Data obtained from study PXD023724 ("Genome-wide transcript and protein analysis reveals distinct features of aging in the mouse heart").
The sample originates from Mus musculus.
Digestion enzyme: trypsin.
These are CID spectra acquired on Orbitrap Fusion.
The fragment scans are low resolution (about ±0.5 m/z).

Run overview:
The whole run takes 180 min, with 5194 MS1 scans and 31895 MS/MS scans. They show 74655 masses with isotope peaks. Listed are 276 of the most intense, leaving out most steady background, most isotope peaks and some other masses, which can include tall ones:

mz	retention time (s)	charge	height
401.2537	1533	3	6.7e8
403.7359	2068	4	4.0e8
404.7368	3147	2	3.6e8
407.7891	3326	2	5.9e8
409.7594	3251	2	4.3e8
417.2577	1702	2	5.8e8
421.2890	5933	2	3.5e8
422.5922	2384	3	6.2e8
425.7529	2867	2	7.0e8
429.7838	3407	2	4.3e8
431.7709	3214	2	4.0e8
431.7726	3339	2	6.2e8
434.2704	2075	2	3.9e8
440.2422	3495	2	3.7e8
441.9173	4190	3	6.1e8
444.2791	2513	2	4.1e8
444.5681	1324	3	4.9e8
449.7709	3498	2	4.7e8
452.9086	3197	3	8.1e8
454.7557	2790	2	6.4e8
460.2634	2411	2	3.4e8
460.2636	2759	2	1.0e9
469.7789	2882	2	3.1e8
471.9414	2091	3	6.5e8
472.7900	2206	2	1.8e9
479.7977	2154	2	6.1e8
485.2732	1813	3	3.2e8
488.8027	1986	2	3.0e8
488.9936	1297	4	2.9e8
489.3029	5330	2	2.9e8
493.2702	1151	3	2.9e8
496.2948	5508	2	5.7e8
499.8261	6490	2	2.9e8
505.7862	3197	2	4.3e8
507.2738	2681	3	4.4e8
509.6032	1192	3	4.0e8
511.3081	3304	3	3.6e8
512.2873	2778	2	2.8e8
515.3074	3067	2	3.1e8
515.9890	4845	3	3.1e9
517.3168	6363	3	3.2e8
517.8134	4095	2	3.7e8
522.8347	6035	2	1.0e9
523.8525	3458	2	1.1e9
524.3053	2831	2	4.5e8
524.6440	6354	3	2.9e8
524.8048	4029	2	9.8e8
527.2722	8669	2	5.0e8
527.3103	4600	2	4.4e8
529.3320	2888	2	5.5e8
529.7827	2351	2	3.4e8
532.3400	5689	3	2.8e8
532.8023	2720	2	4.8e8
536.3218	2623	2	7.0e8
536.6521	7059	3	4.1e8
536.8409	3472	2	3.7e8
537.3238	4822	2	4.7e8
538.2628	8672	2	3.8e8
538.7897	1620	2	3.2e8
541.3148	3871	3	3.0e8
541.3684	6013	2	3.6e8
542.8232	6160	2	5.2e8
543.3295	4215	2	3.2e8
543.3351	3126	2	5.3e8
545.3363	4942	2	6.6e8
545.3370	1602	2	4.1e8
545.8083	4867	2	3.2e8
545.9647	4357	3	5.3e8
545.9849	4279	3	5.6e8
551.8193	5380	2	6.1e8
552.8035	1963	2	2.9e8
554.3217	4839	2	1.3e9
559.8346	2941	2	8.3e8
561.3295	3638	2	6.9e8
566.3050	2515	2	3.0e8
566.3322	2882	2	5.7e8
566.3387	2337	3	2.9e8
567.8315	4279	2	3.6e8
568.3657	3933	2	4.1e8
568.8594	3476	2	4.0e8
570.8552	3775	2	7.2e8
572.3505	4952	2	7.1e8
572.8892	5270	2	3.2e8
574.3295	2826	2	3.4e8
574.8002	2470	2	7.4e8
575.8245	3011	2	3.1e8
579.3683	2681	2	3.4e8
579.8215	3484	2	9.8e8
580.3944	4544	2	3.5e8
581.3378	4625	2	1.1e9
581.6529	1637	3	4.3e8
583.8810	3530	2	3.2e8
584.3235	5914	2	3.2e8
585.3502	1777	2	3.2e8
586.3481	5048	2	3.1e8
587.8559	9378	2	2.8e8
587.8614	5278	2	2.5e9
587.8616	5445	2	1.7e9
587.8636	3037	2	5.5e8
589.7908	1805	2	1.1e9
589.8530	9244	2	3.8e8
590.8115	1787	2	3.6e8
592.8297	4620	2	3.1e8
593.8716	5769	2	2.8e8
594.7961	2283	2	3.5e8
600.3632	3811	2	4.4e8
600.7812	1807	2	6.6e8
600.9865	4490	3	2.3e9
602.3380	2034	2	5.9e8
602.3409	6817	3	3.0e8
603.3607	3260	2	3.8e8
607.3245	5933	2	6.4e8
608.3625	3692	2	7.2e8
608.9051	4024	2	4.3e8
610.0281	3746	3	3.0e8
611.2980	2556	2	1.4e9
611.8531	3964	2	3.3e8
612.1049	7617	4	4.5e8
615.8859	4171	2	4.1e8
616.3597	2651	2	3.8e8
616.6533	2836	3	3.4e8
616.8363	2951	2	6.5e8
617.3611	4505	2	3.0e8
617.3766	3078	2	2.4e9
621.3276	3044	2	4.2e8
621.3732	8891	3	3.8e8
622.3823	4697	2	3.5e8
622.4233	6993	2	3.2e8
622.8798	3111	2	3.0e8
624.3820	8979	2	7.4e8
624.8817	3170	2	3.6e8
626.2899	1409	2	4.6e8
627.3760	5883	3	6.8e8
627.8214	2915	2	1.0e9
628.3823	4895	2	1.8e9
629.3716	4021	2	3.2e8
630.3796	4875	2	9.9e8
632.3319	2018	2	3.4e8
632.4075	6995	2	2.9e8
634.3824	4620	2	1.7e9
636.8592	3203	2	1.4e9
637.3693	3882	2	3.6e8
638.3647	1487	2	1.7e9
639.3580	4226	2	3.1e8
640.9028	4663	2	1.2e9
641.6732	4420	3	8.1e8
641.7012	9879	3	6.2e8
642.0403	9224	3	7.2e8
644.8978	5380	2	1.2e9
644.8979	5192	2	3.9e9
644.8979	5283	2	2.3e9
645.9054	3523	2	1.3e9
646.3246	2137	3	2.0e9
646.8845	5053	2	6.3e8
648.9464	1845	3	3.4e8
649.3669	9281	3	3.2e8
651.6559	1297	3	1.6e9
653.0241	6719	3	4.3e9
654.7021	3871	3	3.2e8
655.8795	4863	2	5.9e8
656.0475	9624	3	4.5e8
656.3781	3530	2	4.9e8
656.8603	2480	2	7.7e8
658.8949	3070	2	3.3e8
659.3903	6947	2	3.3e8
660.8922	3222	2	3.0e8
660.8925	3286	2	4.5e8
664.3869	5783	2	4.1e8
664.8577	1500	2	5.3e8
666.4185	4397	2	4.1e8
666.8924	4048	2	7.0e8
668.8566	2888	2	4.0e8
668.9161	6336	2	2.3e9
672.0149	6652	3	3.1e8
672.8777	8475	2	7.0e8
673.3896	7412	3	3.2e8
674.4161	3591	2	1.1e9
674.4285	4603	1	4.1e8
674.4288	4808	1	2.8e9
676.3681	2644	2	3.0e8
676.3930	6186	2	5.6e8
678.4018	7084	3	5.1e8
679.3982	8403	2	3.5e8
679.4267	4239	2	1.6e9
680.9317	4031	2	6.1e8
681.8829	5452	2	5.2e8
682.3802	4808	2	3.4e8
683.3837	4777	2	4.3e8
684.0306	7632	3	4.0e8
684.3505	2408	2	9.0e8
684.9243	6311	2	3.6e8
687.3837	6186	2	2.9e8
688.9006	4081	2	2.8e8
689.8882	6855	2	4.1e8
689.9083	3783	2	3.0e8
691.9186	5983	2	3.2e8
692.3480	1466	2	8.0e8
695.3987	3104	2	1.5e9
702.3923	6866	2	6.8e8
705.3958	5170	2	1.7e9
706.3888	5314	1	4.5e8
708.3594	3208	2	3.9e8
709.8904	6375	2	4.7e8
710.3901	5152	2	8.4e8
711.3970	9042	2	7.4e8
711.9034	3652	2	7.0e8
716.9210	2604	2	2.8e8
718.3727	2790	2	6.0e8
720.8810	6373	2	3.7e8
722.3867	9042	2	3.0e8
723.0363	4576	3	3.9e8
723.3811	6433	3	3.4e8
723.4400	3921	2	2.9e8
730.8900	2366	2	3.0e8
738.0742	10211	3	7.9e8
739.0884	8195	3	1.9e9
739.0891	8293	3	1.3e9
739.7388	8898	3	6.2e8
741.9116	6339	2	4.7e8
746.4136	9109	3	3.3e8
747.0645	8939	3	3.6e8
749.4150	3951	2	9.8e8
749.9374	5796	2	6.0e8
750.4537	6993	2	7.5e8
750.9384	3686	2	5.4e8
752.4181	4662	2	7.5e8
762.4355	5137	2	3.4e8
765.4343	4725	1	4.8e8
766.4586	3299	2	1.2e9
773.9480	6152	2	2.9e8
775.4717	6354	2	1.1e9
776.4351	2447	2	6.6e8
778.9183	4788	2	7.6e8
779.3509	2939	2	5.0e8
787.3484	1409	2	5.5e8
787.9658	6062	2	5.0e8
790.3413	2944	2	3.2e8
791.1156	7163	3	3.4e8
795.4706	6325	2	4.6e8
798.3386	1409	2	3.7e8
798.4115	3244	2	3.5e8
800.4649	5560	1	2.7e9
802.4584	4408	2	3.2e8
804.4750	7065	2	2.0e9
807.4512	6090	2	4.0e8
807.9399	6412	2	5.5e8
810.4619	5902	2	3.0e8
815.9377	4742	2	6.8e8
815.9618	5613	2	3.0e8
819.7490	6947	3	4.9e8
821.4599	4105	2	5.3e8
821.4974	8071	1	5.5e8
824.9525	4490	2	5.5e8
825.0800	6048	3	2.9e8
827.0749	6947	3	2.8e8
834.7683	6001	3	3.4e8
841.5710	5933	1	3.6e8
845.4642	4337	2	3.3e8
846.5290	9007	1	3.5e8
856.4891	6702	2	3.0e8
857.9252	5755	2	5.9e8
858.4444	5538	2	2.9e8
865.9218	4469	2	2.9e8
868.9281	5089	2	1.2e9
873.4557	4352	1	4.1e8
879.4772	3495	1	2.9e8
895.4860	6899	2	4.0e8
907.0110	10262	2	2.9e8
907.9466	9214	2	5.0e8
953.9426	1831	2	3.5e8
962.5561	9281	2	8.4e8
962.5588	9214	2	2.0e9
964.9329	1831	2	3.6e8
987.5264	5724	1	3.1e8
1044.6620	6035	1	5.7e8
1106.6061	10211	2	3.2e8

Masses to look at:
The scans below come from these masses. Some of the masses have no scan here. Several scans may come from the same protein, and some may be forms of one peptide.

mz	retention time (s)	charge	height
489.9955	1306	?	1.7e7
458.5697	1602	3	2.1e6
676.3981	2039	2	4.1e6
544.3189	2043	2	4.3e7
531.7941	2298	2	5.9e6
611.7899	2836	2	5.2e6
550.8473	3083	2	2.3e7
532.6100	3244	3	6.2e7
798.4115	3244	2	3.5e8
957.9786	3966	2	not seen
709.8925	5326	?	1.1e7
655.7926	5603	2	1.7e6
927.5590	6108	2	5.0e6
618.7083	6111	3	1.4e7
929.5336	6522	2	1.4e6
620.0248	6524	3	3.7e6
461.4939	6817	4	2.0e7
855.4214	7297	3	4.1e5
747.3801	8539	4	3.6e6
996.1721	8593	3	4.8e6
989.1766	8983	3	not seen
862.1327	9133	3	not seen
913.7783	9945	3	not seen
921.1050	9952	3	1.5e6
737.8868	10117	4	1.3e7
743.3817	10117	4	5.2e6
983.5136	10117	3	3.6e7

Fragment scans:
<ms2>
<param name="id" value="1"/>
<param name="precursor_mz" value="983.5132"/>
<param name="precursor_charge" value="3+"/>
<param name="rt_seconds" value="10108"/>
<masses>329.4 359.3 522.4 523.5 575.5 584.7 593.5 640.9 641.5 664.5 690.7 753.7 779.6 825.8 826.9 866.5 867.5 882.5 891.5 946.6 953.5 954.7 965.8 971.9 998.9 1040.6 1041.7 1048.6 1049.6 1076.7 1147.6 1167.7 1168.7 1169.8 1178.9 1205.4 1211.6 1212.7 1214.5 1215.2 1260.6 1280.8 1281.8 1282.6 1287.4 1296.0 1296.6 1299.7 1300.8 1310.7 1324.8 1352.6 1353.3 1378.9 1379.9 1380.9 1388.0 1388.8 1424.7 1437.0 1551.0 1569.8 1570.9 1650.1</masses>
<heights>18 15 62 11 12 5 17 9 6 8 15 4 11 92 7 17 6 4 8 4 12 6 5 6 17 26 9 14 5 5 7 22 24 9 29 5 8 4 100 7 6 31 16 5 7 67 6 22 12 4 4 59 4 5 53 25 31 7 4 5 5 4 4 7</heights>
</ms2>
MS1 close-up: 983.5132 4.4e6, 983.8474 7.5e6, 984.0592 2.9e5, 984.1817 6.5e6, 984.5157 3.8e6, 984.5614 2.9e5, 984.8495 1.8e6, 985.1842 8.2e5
What each peak is:
- 359.3: y3 +LAR
- 522.4: y4 +Y
- 593.5: y5 +A
- 664.5: y6 +A
- 779.6: y7 +D
- 866.5: y8 +S
- 953.5: y9 +S
- 1040.6: y10 +S
- 1168.7: y11 +Q
- 1299.7: y12 +M
- 1569.8: y15 +GNV
- 891.5: y17^2+ +IV
- 1310.7: y25^2+
- 329.4: b1 +[TMT6plex]-V
- 1167.7: b9
- 1280.8: b10 +I
- 1379.9: b11 +V
- 1437.0: b12 +G
- 1551.0: b13 +N
- 1650.1: b14 +V
- 825.8: b14^2+
- 998.9: b17^2+ +MQS
- 1178.9: b21^2+
- 1214.5: b22^2+ +A
- 1296.0: b23^2+ +Y
- 1352.6: b24^2+ +L
- 1388.0: b25^2+ +A
- 575.5: y5-H2O
- 1076.7: b19-H2O^2+
- 1378.9: b25-H2O^2+
- 867.5: y8 M+1
- 954.7: y9 M+1
- 1041.7: y10 M+1
- 1169.8: y11 M+1
- 1281.8: b10 M+1
- 1300.8: y12 M+1
- 1380.9: b11 M+1
- 1570.9: y15 M+1
Rank 1: [TMT6plex]-VPPETIDSVIVGNVMQSSSDAAYLAR - 0.99

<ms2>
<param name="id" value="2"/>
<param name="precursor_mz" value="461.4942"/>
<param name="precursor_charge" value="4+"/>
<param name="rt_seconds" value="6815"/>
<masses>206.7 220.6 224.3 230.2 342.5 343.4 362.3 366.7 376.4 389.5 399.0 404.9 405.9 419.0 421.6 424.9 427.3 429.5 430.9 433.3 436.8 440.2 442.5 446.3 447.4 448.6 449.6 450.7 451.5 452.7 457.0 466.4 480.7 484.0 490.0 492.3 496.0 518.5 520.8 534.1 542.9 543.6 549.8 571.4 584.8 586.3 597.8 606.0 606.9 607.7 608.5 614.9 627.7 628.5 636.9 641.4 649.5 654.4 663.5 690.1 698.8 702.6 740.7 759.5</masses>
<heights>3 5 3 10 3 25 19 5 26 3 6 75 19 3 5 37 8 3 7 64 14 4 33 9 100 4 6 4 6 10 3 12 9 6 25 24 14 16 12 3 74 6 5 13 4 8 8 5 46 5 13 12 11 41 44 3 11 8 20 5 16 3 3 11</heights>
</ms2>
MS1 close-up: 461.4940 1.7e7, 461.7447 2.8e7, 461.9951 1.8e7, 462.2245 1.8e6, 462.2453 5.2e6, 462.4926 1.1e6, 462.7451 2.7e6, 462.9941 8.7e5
What each peak is:
- 376.4: y1 +K[TMT6plex]
- 447.4: y2 +A
- 518.5: y3 +A
- 492.3: y7^2+
- 542.9: y8^2+ +T
- 608.5: y9^2+ +M
- 636.9: y10^2+ +G
- 702.6: y11^2+ +M
- 343.4: b1 +[TMT6plex]-L
- 571.4: b3 +PM
- 628.5: b4 +G
- 759.5: b5 +M
- 430.9: b6^2+ +T
- 466.4: b7^2+ +A
- 549.8: b8^2+ +E[Cation:Ca]
- 606.9: b9^2+ +N
- 663.5: b10^2+ +L
- 698.8: b11^2+ +A
- 448.6: y2 M+1
Rank 1: [TMT6plex]-LPMGMTAENLAAK[TMT6plex], carrying a calcium ion in place of two protons (+37.947 Da) at an undetermined site - 0.90

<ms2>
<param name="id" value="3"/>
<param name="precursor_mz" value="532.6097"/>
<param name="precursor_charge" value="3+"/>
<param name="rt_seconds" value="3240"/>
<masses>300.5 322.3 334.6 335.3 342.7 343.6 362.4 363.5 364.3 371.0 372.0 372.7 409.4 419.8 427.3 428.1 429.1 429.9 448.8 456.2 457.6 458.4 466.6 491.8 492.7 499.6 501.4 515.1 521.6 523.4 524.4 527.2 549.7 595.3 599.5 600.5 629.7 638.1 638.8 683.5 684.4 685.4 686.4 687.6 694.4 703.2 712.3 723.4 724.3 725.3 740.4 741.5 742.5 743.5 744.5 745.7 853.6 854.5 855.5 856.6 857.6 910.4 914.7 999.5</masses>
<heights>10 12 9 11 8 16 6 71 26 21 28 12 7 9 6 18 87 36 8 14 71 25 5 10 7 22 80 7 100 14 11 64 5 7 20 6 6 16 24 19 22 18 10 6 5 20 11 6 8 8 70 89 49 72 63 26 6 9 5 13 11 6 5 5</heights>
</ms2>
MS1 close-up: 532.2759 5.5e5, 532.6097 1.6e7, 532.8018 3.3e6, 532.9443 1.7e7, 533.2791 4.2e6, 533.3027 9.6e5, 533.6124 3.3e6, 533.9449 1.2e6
What each peak is:
- 322.3: y2 +FR
- 409.4: y3 +S
- 523.4: y4 +N
- 683.5: y5 +C[Carbamidomethyl]
- 740.4: y6 +G
- 371.0: y6^2+
- 853.6: y7 +L
- 427.3: y7^2+
- 910.4: y8 +G
- 456.2: y8^2+
- 499.6: y9^2+ +S
- 599.5: b4
- 743.5: b6 +SG
- 856.6: b7 +L
- 429.1: b7^2+
- 457.6: b8^2+ +G
- 638.1: b11^2+ +C[Carbamidomethyl]NS
- 363.5: b6-H2O^2+
- 419.8: b7-H2O^2+
- 600.5: b4 M+1
Rank 1: [TMT6plex]-IGAQSGLGC[Carbamidomethyl]NSFR - 0.99

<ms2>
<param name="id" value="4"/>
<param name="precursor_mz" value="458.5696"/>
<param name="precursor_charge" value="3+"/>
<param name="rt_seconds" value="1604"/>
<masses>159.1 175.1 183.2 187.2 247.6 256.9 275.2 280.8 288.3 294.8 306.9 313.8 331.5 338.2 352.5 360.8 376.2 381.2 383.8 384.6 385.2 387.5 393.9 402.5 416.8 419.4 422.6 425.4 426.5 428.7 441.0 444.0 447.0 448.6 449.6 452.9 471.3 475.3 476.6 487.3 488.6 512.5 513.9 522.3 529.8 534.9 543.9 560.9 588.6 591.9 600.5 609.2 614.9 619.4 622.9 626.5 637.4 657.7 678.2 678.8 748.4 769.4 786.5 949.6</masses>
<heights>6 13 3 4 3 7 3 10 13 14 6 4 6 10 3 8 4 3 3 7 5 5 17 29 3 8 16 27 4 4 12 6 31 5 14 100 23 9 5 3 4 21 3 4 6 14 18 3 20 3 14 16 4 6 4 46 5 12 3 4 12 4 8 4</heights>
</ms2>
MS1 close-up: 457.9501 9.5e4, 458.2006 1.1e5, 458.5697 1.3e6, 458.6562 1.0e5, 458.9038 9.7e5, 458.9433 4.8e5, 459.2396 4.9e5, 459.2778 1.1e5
What each peak is:
- 175.1: y1 +R
- 288.3: y2 +L
- 425.4: y3 +H
- 512.5: y4 +S
- 626.5: y5 +N
- 313.8: y5^2+
- 786.5: y6 +C[Carbamidomethyl]
- 393.9: y6^2+
- 522.3: y8^2+ +AW
- 331.5: b1 +[TMT6plex]-T
- 402.5: b2 +A
- 588.6: b3 +W
- 294.8: b3^2+
- 748.4: b4 +C[Carbamidomethyl]
- 949.6: b6 +NS
- 475.3: b6^2+
- 543.9: b7^2+ +H
- 600.5: b8^2+ +L
- 534.9: b7-H2O^2+
- 452.9: prec-H2O^3+
- 159.1: imm(W)
- 426.5: y3 M+1
Rank 1: [TMT6plex]-TAWC[Carbamidomethyl]NSHLR - 0.99

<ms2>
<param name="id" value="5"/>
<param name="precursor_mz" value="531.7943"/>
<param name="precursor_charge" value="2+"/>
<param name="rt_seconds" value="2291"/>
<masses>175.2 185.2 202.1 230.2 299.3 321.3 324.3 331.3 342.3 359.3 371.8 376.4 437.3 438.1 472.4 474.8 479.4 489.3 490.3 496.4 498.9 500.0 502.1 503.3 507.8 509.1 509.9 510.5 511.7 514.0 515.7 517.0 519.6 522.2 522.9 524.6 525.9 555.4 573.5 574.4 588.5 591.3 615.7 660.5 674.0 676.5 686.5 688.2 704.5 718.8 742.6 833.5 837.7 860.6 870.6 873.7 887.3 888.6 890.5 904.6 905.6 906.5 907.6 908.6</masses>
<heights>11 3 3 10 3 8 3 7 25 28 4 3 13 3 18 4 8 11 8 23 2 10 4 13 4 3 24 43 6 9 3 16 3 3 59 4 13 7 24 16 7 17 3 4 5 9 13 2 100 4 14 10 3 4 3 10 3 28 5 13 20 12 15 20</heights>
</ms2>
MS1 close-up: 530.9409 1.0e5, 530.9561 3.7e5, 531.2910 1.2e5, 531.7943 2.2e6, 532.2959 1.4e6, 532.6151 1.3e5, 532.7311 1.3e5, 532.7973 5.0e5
What each peak is:
- 175.2: y1 +R
- 591.3: y5
- 704.5: y6 +I
- 472.4: b2 +[TMT6plex]-EI
- 573.5: b3 +T
- 888.6: b6 +MPS
- 342.3: y3-NH3
- 555.4: b3-H2O
- 870.6: b6-H2O
- 331.3: a1
- 676.5: a4
- 359.3: y3 or b1
- 686.5: b4-H2O or y6-H2O
- 522.9: prec-H2O^2+
Rank 1: [TMT6plex]-EITMPSR - 0.95

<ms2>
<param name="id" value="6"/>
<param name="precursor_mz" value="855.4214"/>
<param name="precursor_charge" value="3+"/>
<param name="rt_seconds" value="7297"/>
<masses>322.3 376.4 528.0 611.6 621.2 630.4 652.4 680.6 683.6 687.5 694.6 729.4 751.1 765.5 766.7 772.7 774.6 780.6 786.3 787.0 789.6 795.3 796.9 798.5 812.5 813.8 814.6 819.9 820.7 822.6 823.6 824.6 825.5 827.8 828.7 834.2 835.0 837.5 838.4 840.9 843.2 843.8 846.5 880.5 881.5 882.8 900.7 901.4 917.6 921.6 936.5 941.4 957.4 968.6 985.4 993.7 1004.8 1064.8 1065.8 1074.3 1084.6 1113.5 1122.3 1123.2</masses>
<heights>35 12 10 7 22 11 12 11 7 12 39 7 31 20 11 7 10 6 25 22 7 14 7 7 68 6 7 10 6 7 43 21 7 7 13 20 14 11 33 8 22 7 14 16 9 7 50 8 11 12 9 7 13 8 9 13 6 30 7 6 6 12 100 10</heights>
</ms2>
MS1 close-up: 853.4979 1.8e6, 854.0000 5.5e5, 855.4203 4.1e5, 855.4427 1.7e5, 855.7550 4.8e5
What each peak is:
- 322.3: y2 +FR
- 652.4: y6
- 765.5: y7 +L
- 880.5: y8 +D
- 993.7: y9 +L
- 1074.3: y20^2+
- 630.4: b4
- 687.5: b5 +G
- 917.6: b7 +TE
- 528.0: b8^2+ +H
- 694.6: b11^2+ +GEF
- 751.1: b12^2+ +L
- 786.3: b13^2+ +A
- 843.2: b14^2+ +L
- 900.7: b15^2+ +D
- 957.4: b16^2+ +L
- 1122.3: b20^2+
- 834.2: b14-H2O^2+
- 1064.8: b19^2+ or y10
- 766.7: y7 M+1
- 881.5: y8 M+1
Rank 1: [TMT6plex]-STPDGTEHGEFLALDLGGTN[Deamidated]FR - 0.98

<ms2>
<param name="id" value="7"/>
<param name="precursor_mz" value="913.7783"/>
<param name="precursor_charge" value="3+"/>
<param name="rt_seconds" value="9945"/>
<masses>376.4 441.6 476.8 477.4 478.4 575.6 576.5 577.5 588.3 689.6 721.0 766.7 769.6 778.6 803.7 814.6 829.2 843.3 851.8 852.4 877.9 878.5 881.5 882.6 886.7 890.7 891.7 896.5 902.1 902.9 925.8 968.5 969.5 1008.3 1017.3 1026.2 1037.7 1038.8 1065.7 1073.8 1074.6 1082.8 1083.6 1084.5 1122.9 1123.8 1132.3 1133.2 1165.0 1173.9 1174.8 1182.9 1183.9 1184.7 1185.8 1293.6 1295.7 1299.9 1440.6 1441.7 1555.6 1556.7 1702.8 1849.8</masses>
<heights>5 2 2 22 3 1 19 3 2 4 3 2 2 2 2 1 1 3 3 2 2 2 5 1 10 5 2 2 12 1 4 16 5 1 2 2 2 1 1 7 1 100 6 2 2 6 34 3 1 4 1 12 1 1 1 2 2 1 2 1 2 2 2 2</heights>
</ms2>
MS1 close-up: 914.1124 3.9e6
What each peak is:
- 376.4: y1 +K[TMT6plex]
- 477.4: y2 +T
- 576.5: y3 +V
- 689.6: y4 +L
- 890.7: y6 +SN
- 1037.7: y7 +F
- 886.7: y14^2+
- 881.5: b5
- 968.5: b6 +S
- 1293.6: b10
- 721.0: b11^2+ +F
- 778.6: b12^2+ +D
- 1702.8: b13 +F
- 851.8: b13^2+
- 925.8: b14^2+ +F
- 1082.8: b17^2+ +SNL
- 1132.3: b18^2+ +V
- 1182.9: b19^2+ +T
- 769.6: b12-H2O^2+
- 1017.3: b16-H2O^2+
- 1173.9: b19-H2O^2+
- 478.4: y2 M+1
- 577.5: y3 M+1
- 882.6: b5 M+1
- 891.7: y6 M+1
- 969.5: b6 M+1
- 1038.8: y7 M+1
Rank 1: [TMT6plex]-EYDEDSPGGNFDFFSNLVTK[TMT6plex] - 0.99

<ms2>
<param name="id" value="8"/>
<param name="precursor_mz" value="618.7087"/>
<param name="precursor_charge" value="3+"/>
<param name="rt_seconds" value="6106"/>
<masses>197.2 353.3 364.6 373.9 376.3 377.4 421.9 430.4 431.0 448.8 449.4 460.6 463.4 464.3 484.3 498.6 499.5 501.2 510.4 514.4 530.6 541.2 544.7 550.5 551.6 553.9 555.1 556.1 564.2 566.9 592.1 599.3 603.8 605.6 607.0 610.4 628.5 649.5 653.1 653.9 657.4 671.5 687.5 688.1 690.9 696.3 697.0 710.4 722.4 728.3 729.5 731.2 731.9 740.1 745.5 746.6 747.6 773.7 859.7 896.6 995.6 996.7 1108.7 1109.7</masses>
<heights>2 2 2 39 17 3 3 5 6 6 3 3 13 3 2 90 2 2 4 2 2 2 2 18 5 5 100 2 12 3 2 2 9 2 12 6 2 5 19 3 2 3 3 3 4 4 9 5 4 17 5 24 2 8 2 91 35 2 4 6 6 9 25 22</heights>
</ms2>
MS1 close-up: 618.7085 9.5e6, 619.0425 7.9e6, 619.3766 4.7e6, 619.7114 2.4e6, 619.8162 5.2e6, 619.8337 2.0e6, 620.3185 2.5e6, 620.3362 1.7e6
What each peak is:
- 376.3: y1 +K[TMT6plex]
- 463.4: y2 +S
- 550.5: y3 +S
- 649.5: y4 +V
- 746.6: y5 +P
- 373.9: y5^2+
- 859.7: y6 +L
- 430.4: y6^2+
- 564.2: y9^2+ +PAV
- 657.4: b4
- 728.3: b5 +A
- 896.6: b7 +PA
- 448.8: b7^2+
- 995.6: b8 +V
- 498.6: b8^2+
- 1108.7: b9 +L
- 555.1: b9^2+
- 603.8: b10^2+ +P
- 653.1: b11^2+ +V
- 710.4: b5-H2O
- 687.5: b12-H2O^2+
- 731.2: b13-H2O^2+
- 377.4: y1 M+1
- 464.3: y2 M+1
- 551.6: y3 M+1
- 747.6: y5 M+1
- 1109.7: b9 M+1
Rank 1: [TMT6plex]-ENLAAPAVLPVSSK[TMT6plex] - 0.99

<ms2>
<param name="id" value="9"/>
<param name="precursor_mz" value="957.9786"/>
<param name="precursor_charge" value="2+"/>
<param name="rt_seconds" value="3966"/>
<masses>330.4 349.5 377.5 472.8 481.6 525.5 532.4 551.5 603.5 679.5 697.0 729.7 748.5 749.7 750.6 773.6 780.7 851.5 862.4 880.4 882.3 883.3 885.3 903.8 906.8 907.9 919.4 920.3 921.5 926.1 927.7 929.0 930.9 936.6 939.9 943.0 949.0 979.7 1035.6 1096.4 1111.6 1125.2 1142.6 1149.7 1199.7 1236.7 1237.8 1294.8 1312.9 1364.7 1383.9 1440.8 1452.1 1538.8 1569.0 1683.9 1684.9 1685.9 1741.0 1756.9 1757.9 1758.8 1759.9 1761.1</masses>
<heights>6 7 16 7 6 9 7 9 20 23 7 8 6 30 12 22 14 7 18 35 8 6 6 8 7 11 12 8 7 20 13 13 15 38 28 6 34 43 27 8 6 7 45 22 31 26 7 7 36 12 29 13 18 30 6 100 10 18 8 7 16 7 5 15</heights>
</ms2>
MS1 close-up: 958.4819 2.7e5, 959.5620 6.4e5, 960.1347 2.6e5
What each peak is:
- 532.4: y6
- 603.5: y7 +A
- 773.6: y9 +GL
- 936.6: y10 +Y
- 1035.6: y11 +V
- 1149.7: y12 +N
- 1236.7: y13 +S
- 1364.7: y14 +Q
- 1452.1: y15 +S
- 1538.8: y16 +S
- 377.5: b1 +[TMT6plex]-F
- 551.5: b3 +SS
- 679.5: b4 +Q
- 880.4: b6 +SN
- 979.7: b7 +V
- 1142.6: b8 +Y
- 1199.7: b9 +G
- 1312.9: b10 +L
- 1383.9: b11 +A
- 1440.8: b12 +G
- 1569.0: b14 +GA
- 1683.9: b15 +D
- 1741.0: b16 +G
- 330.4: y3-NH3
- 748.5: b5-H2O
- 862.4: b6-H2O
- 1294.8: b10-H2O
- 349.5: a1
- 949.0: prec-H2O^2+
- 1237.8: y13 M+1
- 1684.9: b15 M+1
Rank 1: [TMT6plex]-FSSQSNVYGLAGGADGR - 0.99

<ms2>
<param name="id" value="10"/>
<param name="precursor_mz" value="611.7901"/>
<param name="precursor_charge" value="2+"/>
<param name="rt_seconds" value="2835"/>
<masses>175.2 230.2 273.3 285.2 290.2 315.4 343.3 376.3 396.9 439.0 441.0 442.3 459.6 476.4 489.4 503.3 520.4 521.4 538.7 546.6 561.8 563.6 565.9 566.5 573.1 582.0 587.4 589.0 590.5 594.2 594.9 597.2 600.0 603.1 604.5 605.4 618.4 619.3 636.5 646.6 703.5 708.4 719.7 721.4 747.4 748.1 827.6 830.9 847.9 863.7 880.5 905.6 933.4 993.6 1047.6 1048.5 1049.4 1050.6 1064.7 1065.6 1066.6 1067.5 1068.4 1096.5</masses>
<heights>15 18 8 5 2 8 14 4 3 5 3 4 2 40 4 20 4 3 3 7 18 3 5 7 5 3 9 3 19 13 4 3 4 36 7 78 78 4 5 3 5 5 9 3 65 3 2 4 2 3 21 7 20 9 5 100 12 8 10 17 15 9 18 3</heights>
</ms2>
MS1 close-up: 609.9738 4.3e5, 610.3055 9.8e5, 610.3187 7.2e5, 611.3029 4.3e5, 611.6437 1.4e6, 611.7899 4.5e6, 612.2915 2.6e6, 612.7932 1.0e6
What each peak is:
- 175.2: y1 +R
- 290.2: y2 +D
- 476.4: y3 +W
- 605.4: y4 +Q[Deamidated]
- 880.5: y6 +C[Carbamidomethyl]D
- 343.3: b1 +[TMT6plex]-I
- 503.3: b2 +C[Carbamidomethyl]
- 618.4: b3 +D
- 747.4: b4 +Q[Deamidated]
- 933.4: b5 +W
- 1048.5: b6 +D
- 273.3: y2-NH3
- 315.4: a1
- 590.5: a3
- 603.1: prec-H2O^2+
- 619.3: b3 M+1
- 1049.4: b6 M+1
Rank 1: [TMT6plex]-IC[Carbamidomethyl]DQ[Deamidated]WDR - 0.99

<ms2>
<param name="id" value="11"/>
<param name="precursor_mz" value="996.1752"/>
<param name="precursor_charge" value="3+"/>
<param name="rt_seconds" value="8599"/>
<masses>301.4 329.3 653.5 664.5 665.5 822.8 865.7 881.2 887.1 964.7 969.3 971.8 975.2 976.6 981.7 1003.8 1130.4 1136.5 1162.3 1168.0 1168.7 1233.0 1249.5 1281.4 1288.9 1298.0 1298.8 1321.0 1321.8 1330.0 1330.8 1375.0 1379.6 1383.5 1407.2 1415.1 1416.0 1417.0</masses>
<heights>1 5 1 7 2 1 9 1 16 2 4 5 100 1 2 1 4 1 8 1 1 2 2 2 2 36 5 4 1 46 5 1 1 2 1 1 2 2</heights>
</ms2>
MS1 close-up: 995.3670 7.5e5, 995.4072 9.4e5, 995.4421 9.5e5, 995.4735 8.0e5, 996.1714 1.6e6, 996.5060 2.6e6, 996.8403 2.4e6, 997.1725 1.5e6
What each peak is: nothing assigned
Rank 1: no peptide assigned

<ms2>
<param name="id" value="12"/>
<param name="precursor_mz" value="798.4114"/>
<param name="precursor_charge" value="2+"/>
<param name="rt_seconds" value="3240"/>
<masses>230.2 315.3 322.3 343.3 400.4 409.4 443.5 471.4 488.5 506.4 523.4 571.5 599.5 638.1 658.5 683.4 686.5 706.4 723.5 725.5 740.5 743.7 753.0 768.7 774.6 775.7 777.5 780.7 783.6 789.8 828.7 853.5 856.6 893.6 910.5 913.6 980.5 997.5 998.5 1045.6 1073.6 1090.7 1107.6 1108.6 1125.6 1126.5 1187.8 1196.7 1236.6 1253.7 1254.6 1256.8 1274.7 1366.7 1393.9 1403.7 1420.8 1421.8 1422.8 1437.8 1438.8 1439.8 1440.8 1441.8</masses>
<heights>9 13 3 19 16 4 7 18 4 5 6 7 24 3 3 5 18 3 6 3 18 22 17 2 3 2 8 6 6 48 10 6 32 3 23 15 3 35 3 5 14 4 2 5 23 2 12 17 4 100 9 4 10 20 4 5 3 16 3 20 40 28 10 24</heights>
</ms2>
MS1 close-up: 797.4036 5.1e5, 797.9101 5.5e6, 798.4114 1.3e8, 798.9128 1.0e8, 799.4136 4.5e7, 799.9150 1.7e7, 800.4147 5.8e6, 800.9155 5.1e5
Same neutral mass as scan 3, in a different charge state and at about the same time. The peaks in common include scan 3's b7, y2, y3, y4, y5, y6, y7 and y8.
What each peak is:
- 322.3: y2 +FR
- 409.4: y3 +S
- 523.4: y4 +N
- 683.4: y5 +C[Carbamidomethyl]
- 740.5: y6 +G
- 853.5: y7 +L
- 910.5: y8 +G
- 997.5: y9 +S
- 1125.6: y10 +Q
- 1196.7: y11 +A
- 1253.7: y12 +G
- 343.3: b1 +[TMT6plex]-I
- 400.4: b2 +G
- 471.4: b3 +A
- 599.5: b4 +Q
- 686.5: b5 +S
- 743.7: b6 +G
- 856.6: b7 +L
- 913.6: b8 +G
- 1073.6: b9 +C[Carbamidomethyl]
- 1187.8: b10 +N
- 1274.7: b11 +S
- 1421.8: b12 +F
- 506.4: y4-NH3
- 723.5: y6-NH3
- 893.6: y8-NH3
- 980.5: y9-NH3
- 1107.6: y10-H2O
- 1108.6: y10-NH3
- 1236.6: y12-NH3
- 725.5: b6-H2O
- 1256.8: b11-H2O
- 1403.7: b12-H2O
- 315.3: a1
- 443.5: a3
- 571.5: a4
- 658.5: a5
- 828.7: a7
- 1045.6: a9
- 1393.9: a12
- 789.8: prec-H2O^2+
- 998.5: y9 M+1
- 1126.5: y10 M+1
- 1254.6: y12 M+1
- 1422.8: b12 M+1
Rank 1: [TMT6plex]-IGAQSGLGC[Carbamidomethyl]NSFR - 0.99

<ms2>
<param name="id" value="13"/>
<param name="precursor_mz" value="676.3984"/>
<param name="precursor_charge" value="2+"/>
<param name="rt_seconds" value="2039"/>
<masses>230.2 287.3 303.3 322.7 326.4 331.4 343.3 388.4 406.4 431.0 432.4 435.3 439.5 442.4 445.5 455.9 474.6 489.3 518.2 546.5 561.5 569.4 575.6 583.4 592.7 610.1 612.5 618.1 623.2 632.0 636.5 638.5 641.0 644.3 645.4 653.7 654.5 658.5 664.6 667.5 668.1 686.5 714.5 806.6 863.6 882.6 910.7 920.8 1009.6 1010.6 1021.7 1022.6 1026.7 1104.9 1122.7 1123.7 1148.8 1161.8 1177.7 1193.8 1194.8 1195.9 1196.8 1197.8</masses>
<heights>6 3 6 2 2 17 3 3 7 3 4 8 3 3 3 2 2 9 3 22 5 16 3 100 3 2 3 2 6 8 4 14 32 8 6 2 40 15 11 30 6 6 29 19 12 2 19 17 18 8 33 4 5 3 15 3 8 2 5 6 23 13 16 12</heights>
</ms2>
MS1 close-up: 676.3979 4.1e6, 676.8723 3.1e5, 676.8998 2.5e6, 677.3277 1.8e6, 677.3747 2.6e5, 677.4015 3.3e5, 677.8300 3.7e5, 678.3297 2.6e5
What each peak is:
- 343.3: y3 +RPA
- 442.4: y4 +V
- 638.5: y6 +PV
- 806.6: y8 +PA
- 863.6: y9 +G
- 920.8: y10 +G
- 1021.7: y11 +T
- 331.4: b1 +[TMT6plex]-T
- 432.4: b2 +T
- 489.3: b3 +G
- 546.5: b4 +G
- 714.5: b6 +PA
- 910.7: b8 +PV
- 1009.6: b9 +V
- 583.4: b10^2+ +R
- 632.0: b11^2+ +P
- 326.4: y3-NH3
- 1148.8: b10-NH3
- 303.3: a1
- 686.5: a6
- 667.5: prec-H2O^2+
- 1010.6: b9 M+1
- 1022.6: y11 M+1
Rank 1: [TMT6plex]-TTGGPAPVVRPA - 0.99

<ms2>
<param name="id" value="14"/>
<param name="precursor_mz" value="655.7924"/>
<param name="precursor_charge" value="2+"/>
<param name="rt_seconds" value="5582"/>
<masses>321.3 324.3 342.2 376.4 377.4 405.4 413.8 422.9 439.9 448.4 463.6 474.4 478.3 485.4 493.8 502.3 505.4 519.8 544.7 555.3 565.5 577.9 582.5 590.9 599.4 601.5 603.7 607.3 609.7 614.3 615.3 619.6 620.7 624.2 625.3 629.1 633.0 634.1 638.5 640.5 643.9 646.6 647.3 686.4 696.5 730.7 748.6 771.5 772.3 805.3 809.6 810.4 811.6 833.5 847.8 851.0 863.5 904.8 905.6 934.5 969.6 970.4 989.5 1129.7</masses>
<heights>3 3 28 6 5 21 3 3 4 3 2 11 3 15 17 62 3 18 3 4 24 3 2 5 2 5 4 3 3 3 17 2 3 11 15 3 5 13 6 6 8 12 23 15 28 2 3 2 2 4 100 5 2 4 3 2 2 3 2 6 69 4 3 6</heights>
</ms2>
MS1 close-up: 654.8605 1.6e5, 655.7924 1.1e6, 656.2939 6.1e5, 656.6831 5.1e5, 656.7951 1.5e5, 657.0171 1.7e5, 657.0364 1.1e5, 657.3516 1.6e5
What each peak is:
- 342.2: y2 +C[Carbamidomethyl]Y
- 502.3: y3 +C[Carbamidomethyl]
- 615.3: y4 +L
- 686.4: y5 +A
- 833.5: y6 +F
- 934.5: y7 +T
- 478.3: b2 +[TMT6plex]-M[Oxidation]T
- 625.3: b3 +F
- 696.5: b4 +A
- 809.6: b5 +L
- 969.6: b6 +C[Carbamidomethyl]
- 1129.7: b7 +C[Carbamidomethyl]
- 324.3: y2-H2O
- 607.3: b3-H2O
- 810.4: b5 M+1
- 970.4: b6 M+1
Rank 1: [TMT6plex]-M[Oxidation]TFALC[Carbamidomethyl]C[Carbamidomethyl]Y - 0.99

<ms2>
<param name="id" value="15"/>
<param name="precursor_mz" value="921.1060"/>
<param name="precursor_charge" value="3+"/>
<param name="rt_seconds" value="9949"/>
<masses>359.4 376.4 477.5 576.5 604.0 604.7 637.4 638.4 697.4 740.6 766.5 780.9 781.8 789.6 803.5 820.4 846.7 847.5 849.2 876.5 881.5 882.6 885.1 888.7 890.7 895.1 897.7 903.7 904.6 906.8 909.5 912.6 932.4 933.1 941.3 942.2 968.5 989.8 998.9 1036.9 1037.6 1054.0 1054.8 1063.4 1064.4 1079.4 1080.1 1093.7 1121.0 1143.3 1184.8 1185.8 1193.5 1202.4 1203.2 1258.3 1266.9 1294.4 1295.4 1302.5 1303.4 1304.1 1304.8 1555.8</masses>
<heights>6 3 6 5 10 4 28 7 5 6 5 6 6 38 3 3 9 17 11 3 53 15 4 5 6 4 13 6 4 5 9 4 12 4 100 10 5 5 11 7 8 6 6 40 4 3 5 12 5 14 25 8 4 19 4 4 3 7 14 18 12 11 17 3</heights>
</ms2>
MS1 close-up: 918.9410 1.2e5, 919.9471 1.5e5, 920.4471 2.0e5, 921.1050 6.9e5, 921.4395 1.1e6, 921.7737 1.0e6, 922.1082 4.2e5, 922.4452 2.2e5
Relative to scan 7, this peptide measures about 21.98 Da heavier. Shared peaks include scan 7's b5, b6, y1, y2, y3, y6 and y7. Shifted by that mass, divided by the ion's charge: scan 7's b12^2+ to 789.6, b17^2+ to 1093.7, b18^2+ to 1143.3, y14^2+ to 897.7.
What each peak is:
- 376.4: y1 +K[TMT6plex]
- 477.5: y2 +T
- 576.5: y3 +V
- 803.5: y5 +NL
- 890.7: y6 +S
- 1037.6: y7 +F
- 1184.8: y8 +F
- 820.4: y12^2+
- 849.2: y13^2+ +G
- 897.7: y14^2+ +P
- 941.3: y15^2+ +S
- 998.9: y16^2+ +D
- 1063.4: y17^2+ +E
- 1202.4: y19^2+ +YD
- 637.4: b3 +[TMT6plex]-EYD
- 766.5: b4 +E
- 881.5: b5 +D
- 968.5: b6 +S
- 789.6: b12^2+
- 1036.9: b16^2+
- 1093.7: b17^2+ +L
- 1143.3: b18^2+ +V
- 1304.8: y9-NH3
- 932.4: y15-H2O^2+ or y15-NH3^2+
- 882.6: b5 M+1
- 1185.8: y8 M+1
Rank 1: [TMT6plex]-EYDEDSPGGNFDFFSNLVTK[TMT6plex], carrying a sodium ion in place of a proton (+21.982 Da) at an undetermined site - 0.90

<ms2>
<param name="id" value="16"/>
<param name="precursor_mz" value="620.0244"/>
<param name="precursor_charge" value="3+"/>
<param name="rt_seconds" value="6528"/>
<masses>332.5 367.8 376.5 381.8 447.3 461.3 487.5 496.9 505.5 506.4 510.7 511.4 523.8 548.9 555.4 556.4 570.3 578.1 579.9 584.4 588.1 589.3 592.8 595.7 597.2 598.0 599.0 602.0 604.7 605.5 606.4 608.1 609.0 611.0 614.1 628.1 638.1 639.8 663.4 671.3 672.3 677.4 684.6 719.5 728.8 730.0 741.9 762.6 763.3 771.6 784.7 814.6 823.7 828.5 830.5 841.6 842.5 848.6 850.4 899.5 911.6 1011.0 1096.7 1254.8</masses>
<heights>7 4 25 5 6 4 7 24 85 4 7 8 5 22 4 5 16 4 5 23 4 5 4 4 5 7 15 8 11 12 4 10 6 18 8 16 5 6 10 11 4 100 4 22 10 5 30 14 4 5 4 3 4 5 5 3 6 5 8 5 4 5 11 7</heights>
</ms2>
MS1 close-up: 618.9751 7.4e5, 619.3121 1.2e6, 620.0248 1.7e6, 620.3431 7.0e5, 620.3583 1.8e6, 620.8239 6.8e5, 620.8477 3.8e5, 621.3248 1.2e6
What each peak is:
- 376.5: y1 +K[TMT6plex]
- 505.5: y2 +E
- 604.7: y3 +V
- 719.5: y4 +D
- 848.6: y5 +E
- 638.1: y9^2+
- 584.4: b4
- 911.6: b7 +PET
- 570.3: b9^2+ +VE
- 1254.8: b10 +D
- 628.1: b10^2+
- 677.4: b11^2+ +V
- 741.9: b12^2+ +E
- 487.5: y2-H2O
- 663.4: b5-H2O
- 496.9: b8-H2O^2+
- 506.4: y2 M+1
Rank 1: [TMT6plex]-GIALPETVEDVEK[TMT6plex] - 0.99

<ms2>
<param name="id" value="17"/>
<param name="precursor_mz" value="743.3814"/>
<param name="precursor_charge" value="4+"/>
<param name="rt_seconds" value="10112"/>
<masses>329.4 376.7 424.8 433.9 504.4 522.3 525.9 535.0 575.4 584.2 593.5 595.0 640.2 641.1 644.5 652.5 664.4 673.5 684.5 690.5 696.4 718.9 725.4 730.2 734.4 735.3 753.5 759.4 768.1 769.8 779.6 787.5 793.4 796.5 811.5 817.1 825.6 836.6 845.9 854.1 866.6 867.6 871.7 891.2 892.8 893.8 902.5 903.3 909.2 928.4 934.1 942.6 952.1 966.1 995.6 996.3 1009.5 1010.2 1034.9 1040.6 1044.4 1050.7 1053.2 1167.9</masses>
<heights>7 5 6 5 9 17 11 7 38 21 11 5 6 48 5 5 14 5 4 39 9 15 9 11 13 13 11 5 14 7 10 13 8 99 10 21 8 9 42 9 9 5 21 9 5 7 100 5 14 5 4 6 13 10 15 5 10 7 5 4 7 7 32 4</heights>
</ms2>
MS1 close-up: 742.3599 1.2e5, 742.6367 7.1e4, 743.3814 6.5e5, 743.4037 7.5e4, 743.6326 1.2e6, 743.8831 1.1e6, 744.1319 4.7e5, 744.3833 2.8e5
What each peak is: nothing assigned
Rank 1: no confident match

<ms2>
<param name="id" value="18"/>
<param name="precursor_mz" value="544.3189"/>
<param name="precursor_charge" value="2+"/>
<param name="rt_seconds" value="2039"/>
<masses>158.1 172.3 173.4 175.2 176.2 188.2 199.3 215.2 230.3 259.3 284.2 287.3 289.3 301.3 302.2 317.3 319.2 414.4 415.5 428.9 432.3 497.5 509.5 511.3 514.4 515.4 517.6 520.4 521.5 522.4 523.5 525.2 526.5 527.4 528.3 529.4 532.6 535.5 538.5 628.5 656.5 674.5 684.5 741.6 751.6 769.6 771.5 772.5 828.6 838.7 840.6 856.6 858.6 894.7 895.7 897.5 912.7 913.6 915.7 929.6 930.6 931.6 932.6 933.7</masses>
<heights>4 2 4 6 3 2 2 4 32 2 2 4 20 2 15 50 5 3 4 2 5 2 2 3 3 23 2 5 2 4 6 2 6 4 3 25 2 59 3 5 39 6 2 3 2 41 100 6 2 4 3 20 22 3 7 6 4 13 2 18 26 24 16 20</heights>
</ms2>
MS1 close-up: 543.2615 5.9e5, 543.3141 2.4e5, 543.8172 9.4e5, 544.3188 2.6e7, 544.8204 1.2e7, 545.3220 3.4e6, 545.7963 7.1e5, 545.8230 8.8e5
What each peak is:
- 175.2: y1 +R
- 319.2: y3 +SG
- 432.3: y4 +I
- 674.5: y6 +EI
- 771.5: y7 +P
- 317.3: b1 +[TMT6plex]-S
- 656.5: b4 +PEI
- 769.6: b5 +I
- 856.6: b6 +S
- 913.6: b7 +G
- 158.1: y1-NH3
- 215.2: y2-NH3
- 302.2: y3-NH3
- 751.6: b5-H2O
- 895.7: b7-H2O
- 289.3: a1
- 515.4: a3
- 741.6: a5
- 828.6: a6
- 535.5: prec-H2O^2+
- 772.5: y7 M+1
Rank 1: [TMT6plex]-SPEIISGR - 0.99

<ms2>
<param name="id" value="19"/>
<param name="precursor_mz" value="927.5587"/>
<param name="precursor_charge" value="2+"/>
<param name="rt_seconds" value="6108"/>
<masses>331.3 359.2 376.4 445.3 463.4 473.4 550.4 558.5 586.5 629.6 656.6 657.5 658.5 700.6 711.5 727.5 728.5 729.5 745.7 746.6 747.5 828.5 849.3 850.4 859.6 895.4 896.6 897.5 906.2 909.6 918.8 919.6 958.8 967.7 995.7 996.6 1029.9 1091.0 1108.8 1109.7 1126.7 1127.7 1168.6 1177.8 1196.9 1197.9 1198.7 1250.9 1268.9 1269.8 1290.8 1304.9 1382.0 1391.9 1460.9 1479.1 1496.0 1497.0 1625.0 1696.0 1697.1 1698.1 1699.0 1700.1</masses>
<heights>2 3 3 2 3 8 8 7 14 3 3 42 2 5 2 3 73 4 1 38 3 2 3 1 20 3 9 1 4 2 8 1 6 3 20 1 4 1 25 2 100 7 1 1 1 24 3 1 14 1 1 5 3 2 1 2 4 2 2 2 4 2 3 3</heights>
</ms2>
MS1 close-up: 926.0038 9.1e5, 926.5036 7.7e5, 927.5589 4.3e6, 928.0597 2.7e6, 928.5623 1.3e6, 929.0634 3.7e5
The same neutral mass as scan 8, in a different charge state and at about the same time. Recurring here: scan 8's b7, b8, b9, y1, y2, y3, y5 and y6.
What each peak is:
- 376.4: y1 +K[TMT6plex]
- 463.4: y2 +S
- 550.4: y3 +S
- 746.6: y5 +PV
- 859.6: y6 +L
- 958.8: y7 +V
- 1029.9: y8 +A
- 1126.7: y9 +P
- 1197.9: y10 +A
- 1268.9: y11 +A
- 1382.0: y12 +L
- 1496.0: y13 +N
- 473.4: b2 +[TMT6plex]-EN
- 586.5: b3 +L
- 657.5: b4 +A
- 728.5: b5 +A
- 896.6: b7 +PA
- 995.7: b8 +V
- 1108.8: b9 +L
- 1304.9: b11 +PV
- 1391.9: b12 +S
- 1250.9: y11-H2O
- 711.5: b5-NH3
- 331.3: a1
- 558.5: a3
- 629.6: a4
- 700.6: a5
- 967.7: a8
- 918.8: prec-H2O^2+
- 658.5: b4 M+1
- 747.5: y5 M+1
- 897.5: b7 M+1
- 996.6: b8 M+1
- 1109.7: b9 M+1
- 1127.7: y9 M+1
- 1198.7: y10 M+1
- 1269.8: y11 M+1
- 1497.0: y13 M+1
Rank 1: [TMT6plex]-ENLAAPAVLPVSSK[TMT6plex] - 0.99

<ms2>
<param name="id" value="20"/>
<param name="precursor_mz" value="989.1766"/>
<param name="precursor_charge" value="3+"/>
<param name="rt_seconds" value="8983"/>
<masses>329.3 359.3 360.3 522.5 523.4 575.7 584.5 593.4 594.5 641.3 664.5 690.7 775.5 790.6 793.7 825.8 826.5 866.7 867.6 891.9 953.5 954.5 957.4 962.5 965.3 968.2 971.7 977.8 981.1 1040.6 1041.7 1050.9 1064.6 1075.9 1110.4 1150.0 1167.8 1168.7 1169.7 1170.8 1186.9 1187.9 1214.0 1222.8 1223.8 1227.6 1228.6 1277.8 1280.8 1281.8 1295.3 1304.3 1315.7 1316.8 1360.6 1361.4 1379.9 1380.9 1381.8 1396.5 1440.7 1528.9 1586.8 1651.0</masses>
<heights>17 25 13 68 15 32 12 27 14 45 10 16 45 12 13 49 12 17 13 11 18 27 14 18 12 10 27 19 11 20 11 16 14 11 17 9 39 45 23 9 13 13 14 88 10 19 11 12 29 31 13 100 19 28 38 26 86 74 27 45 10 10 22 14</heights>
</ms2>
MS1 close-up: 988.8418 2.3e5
What each peak is:
- 359.3: y3 +LAR
- 522.5: y4 +Y
- 593.4: y5 +A
- 664.5: y6 +A
- 953.5: y9 +SSD
- 1040.6: y10 +S
- 1168.7: y11 +Q
- 1315.7: y12 +M[Oxidation]
- 1586.8: y15 +GN[Deamidated]V
- 329.3: b1 +[TMT6plex]-V
- 866.7: b6
- 1167.8: b9 +DSV
- 1280.8: b10 +I
- 1379.9: b11 +V
- 690.7: b11^2+
- 1651.0: b14 +GN[Deamidated]V
- 825.8: b14^2+
- 1222.8: b22^2+
- 1304.3: b23^2+ +Y
- 1360.6: b24^2+ +L
- 1396.5: b25^2+ +A
- 1295.3: b23-H2O^2+
- 1050.9: b18^2+ or y20^2+
- 594.5: y5 M+1
- 1041.7: y10 M+1
- 1169.7: y11 M+1
- 1380.9: b11 M+1
Rank 1: [TMT6plex]-VPPETIDSVIVGN[Deamidated]VM[Oxidation]QSSSDAAYLAR - 0.40 / [TMT6plex]-VPPETIDSVIVGNVM[Oxidation]Q[Deamidated]SSSDAAYLAR - 0.25 / something unlisted - 0.35

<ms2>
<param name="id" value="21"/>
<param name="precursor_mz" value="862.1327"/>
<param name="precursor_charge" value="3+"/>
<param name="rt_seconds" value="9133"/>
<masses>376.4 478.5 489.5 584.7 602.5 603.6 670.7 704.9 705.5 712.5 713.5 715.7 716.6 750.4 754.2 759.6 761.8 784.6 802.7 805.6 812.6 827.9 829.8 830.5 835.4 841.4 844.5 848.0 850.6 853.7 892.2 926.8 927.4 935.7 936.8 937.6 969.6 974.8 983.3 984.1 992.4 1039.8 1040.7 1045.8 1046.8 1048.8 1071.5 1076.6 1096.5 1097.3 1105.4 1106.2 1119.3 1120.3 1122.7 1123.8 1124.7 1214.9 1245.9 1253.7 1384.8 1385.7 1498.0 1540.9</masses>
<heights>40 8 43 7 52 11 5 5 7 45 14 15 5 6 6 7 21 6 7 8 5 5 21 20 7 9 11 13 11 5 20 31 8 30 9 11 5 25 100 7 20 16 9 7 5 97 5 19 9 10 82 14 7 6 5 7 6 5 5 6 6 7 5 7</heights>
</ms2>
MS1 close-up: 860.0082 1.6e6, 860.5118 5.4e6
What each peak is:
- 376.4: y1 +K[TMT6plex]
- 489.5: y2 +L
- 602.5: y3 +L
- 715.7: y4 +I
- 802.7: y5 +S
- 1045.8: y7 +DQ
- 1245.9: y9 +SL
- 478.5: b2 +[TMT6plex]-TF
- 712.5: b4 +SF
- 969.6: b6 +PC[Carbamidomethyl]
- 827.9: b12^2+
- 892.2: b13^2+ +Q
- 935.7: b14^2+ +S
- 992.4: b15^2+ +I
- 1048.8: b16^2+ +L
- 1105.4: b17^2+ +L
- 784.6: y5-H2O
- 704.9: b10-H2O^2+
- 926.8: b14-H2O^2+
- 983.3: b15-H2O^2+
- 1039.8: b16-H2O^2+
- 603.6: y3 M+1
- 713.5: b4 M+1
- 716.6: y4 M+1
- 1046.8: y7 M+1
Rank 1: [TMT6plex]-TFSFPC[Carbamidomethyl]QQNSLDQSILLK[TMT6plex] - 0.99

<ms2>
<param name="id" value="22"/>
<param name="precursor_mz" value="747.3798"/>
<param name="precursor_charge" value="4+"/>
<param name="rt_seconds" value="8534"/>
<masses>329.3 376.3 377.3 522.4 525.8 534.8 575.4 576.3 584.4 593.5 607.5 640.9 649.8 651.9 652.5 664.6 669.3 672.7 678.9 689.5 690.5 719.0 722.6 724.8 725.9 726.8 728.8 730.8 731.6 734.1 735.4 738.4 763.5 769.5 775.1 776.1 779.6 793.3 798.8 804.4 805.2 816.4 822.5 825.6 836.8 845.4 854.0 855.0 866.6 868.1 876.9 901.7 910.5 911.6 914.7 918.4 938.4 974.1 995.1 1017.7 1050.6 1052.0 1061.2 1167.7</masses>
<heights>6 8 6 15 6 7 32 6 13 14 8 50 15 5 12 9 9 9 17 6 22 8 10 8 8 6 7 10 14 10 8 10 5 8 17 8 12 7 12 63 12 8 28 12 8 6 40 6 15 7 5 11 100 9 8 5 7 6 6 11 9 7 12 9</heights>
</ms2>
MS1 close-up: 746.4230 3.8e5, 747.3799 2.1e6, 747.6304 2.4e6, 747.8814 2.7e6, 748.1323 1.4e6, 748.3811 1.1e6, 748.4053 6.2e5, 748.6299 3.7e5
What each peak is:
- 522.4: y4
- 593.5: y5 +A
- 664.6: y6 +A
- 719.0: y13^2+
- 804.4: y15^2+ +GN
- 854.0: y16^2+ +V
- 910.5: y17^2+ +I
- 1061.2: y20^2+ +DSV
- 329.3: b1 +[TMT6plex]-V
- 652.5: b4 +PPE
- 866.6: b6 +TI
- 1167.7: b9 +DSV
- 640.9: b10^2+ +I
- 825.6: b14^2+
- 575.4: y5-H2O
- 901.7: y17-H2O^2+
- 576.3: y5-H2O M+1
Rank 1: [TMT6plex]-VPPETIDSVIVGNVM[Oxidation]QSSSDAAYLAR with a sodium ion in place of a proton (+21.982 Da); the site is not settled - 0.40 / something unlisted - 0.60

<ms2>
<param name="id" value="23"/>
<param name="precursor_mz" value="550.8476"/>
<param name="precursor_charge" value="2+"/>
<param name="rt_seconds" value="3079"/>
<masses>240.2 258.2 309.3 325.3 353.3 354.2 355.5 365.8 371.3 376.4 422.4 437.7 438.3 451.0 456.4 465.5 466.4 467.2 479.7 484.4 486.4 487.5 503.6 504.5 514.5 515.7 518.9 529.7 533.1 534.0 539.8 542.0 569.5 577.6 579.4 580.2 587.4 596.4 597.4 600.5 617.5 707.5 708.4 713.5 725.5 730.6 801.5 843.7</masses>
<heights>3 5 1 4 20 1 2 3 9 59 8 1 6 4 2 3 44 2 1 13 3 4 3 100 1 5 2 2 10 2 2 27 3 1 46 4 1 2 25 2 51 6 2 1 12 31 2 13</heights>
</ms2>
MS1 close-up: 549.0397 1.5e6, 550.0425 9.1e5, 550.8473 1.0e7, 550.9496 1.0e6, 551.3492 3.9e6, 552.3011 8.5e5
What each peak is:
- 376.4: y1 +K[TMT6plex]
- 504.5: y2 +Q
- 617.5: y3 +L
- 730.6: y4 +L
- 365.8: y4^2+
- 843.7: y5 +I
- 422.4: y5^2+
- 258.2: b2 +EQ
- 371.3: b3 +I
- 484.4: b4 +L
- 597.4: b5 +L
- 725.5: b6 +Q
- 487.5: y2-NH3
- 600.5: y3-NH3
- 240.2: b2-H2O
- 353.3: b3-H2O
- 466.4: b4-H2O
- 579.4: b5-H2O
- 707.5: b6-H2O
- 569.5: a5
- 542.0: prec-H2O^2+
- 467.2: b4-H2O M+1
- 580.2: b5-H2O M+1
Rank 1: EQILLQK[TMT6plex] - 0.99

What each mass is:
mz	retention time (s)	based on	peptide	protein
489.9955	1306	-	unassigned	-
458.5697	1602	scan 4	[TMT6plex]-TAWC[Carbamidomethyl]NSHLR	Actn2 (or a close relative)
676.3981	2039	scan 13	[TMT6plex]-TTGGPAPVVRPA	Naca
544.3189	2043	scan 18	[TMT6plex]-SPEIISGR	Mpc1
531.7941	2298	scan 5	[TMT6plex]-EITMPSR	Myzap
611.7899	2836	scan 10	[TMT6plex]-IC[Carbamidomethyl]DQ[Deamidated]WDR	Actn2
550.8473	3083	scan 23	EQILLQK[TMT6plex]	Actn2
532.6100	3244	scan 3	[TMT6plex]-IGAQSGLGC[Carbamidomethyl]NSFR	Nppa
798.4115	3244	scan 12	[TMT6plex]-IGAQSGLGC[Carbamidomethyl]NSFR	Nppa
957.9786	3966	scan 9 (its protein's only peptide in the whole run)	[TMT6plex]-FSSQSNVYGLAGGADGR	Kptn (rests on one peptide)
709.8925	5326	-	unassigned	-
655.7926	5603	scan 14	[TMT6plex]-M[Oxidation]TFALC[Carbamidomethyl]C[Carbamidomethyl]Y	Mpc1
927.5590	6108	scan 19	[TMT6plex]-ENLAAPAVLPVSSK[TMT6plex]	Naca
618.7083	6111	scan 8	[TMT6plex]-ENLAAPAVLPVSSK[TMT6plex]	Naca
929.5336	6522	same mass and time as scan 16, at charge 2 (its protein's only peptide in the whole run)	[TMT6plex]-GIALPETVEDVEK[TMT6plex]	Slc22a3 (rests on one peptide)
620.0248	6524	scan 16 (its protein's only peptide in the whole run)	[TMT6plex]-GIALPETVEDVEK[TMT6plex]	Slc22a3 (rests on one peptide)
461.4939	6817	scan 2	[TMT6plex]-LPMGMTAENLAAK[TMT6plex], carrying a calcium ion in place of two protons (+37.947 Da) at an undetermined site	Acaa2
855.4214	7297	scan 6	[TMT6plex]-STPDGTEHGEFLALDLGGTN[Deamidated]FR	Hk2
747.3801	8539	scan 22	[TMT6plex]-VPPETIDSVIVGNVM[Oxidation]QSSSDAAYLAR + a sodium ion in place of a proton (+21.982 Da) (site open) (only a guess)	Acaa2, if the peptide is right
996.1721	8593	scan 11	unassigned	-
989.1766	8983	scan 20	[TMT6plex]-VPPETIDSVIVGN[Deamidated]VM[Oxidation]QSSSDAAYLAR (only a guess)	Acaa2, if the peptide is right
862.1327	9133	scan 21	[TMT6plex]-TFSFPC[Carbamidomethyl]QQNSLDQSILLK[TMT6plex]	Hk2
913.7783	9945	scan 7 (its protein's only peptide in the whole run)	[TMT6plex]-EYDEDSPGGNFDFFSNLVTK[TMT6plex]	Sdr39u1 (rests on one peptide)
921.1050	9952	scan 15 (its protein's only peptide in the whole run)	[TMT6plex]-EYDEDSPGGNFDFFSNLVTK[TMT6plex] with a sodium ion in place of a proton (+21.982 Da); the site is not settled	Sdr39u1 (rests on one peptide)
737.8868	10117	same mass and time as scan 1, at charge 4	[TMT6plex]-VPPETIDSVIVGNVMQSSSDAAYLAR	Acaa2
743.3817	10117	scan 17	unassigned	-
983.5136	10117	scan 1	[TMT6plex]-VPPETIDSVIVGNVMQSSSDAAYLAR	Acaa2

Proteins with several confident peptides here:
- Scans 1 and 2: 2 peptides of 3-ketoacyl-CoA thiolase, mitochondrial (Acaa2, Q8BWT1). These scans cover residues 46-71 and 159-171 of its 397 residues. Scans 20 and 22 may belong here too.
- Scans 4, 10 and 23: 3 peptides of Alpha-actinin-2 (Actn2, Q9JI91). These scans cover residues 45-53, 421-427 and 486-492 of its 894 residues. 1 of the peptides could also come from a close relative.
- Scans 6 and 21: 2 peptides of Hexokinase-2 (Hk2, O08528). These scans cover residues 70-91 and 601-618 of its 917 residues.
- Scans 8, 13 and 19: 2 peptides of Nascent polypeptide-associated complex subunit alpha, muscle-specific form (Naca, P70670). These scans cover residues 540-551 and 1633-1646 of its 2187 residues.
- Scans 14 and 18: 2 peptides of Mitochondrial pyruvate carrier 1 (Mpc1, P63030). These scans cover residues 47-62 of its 109 residues.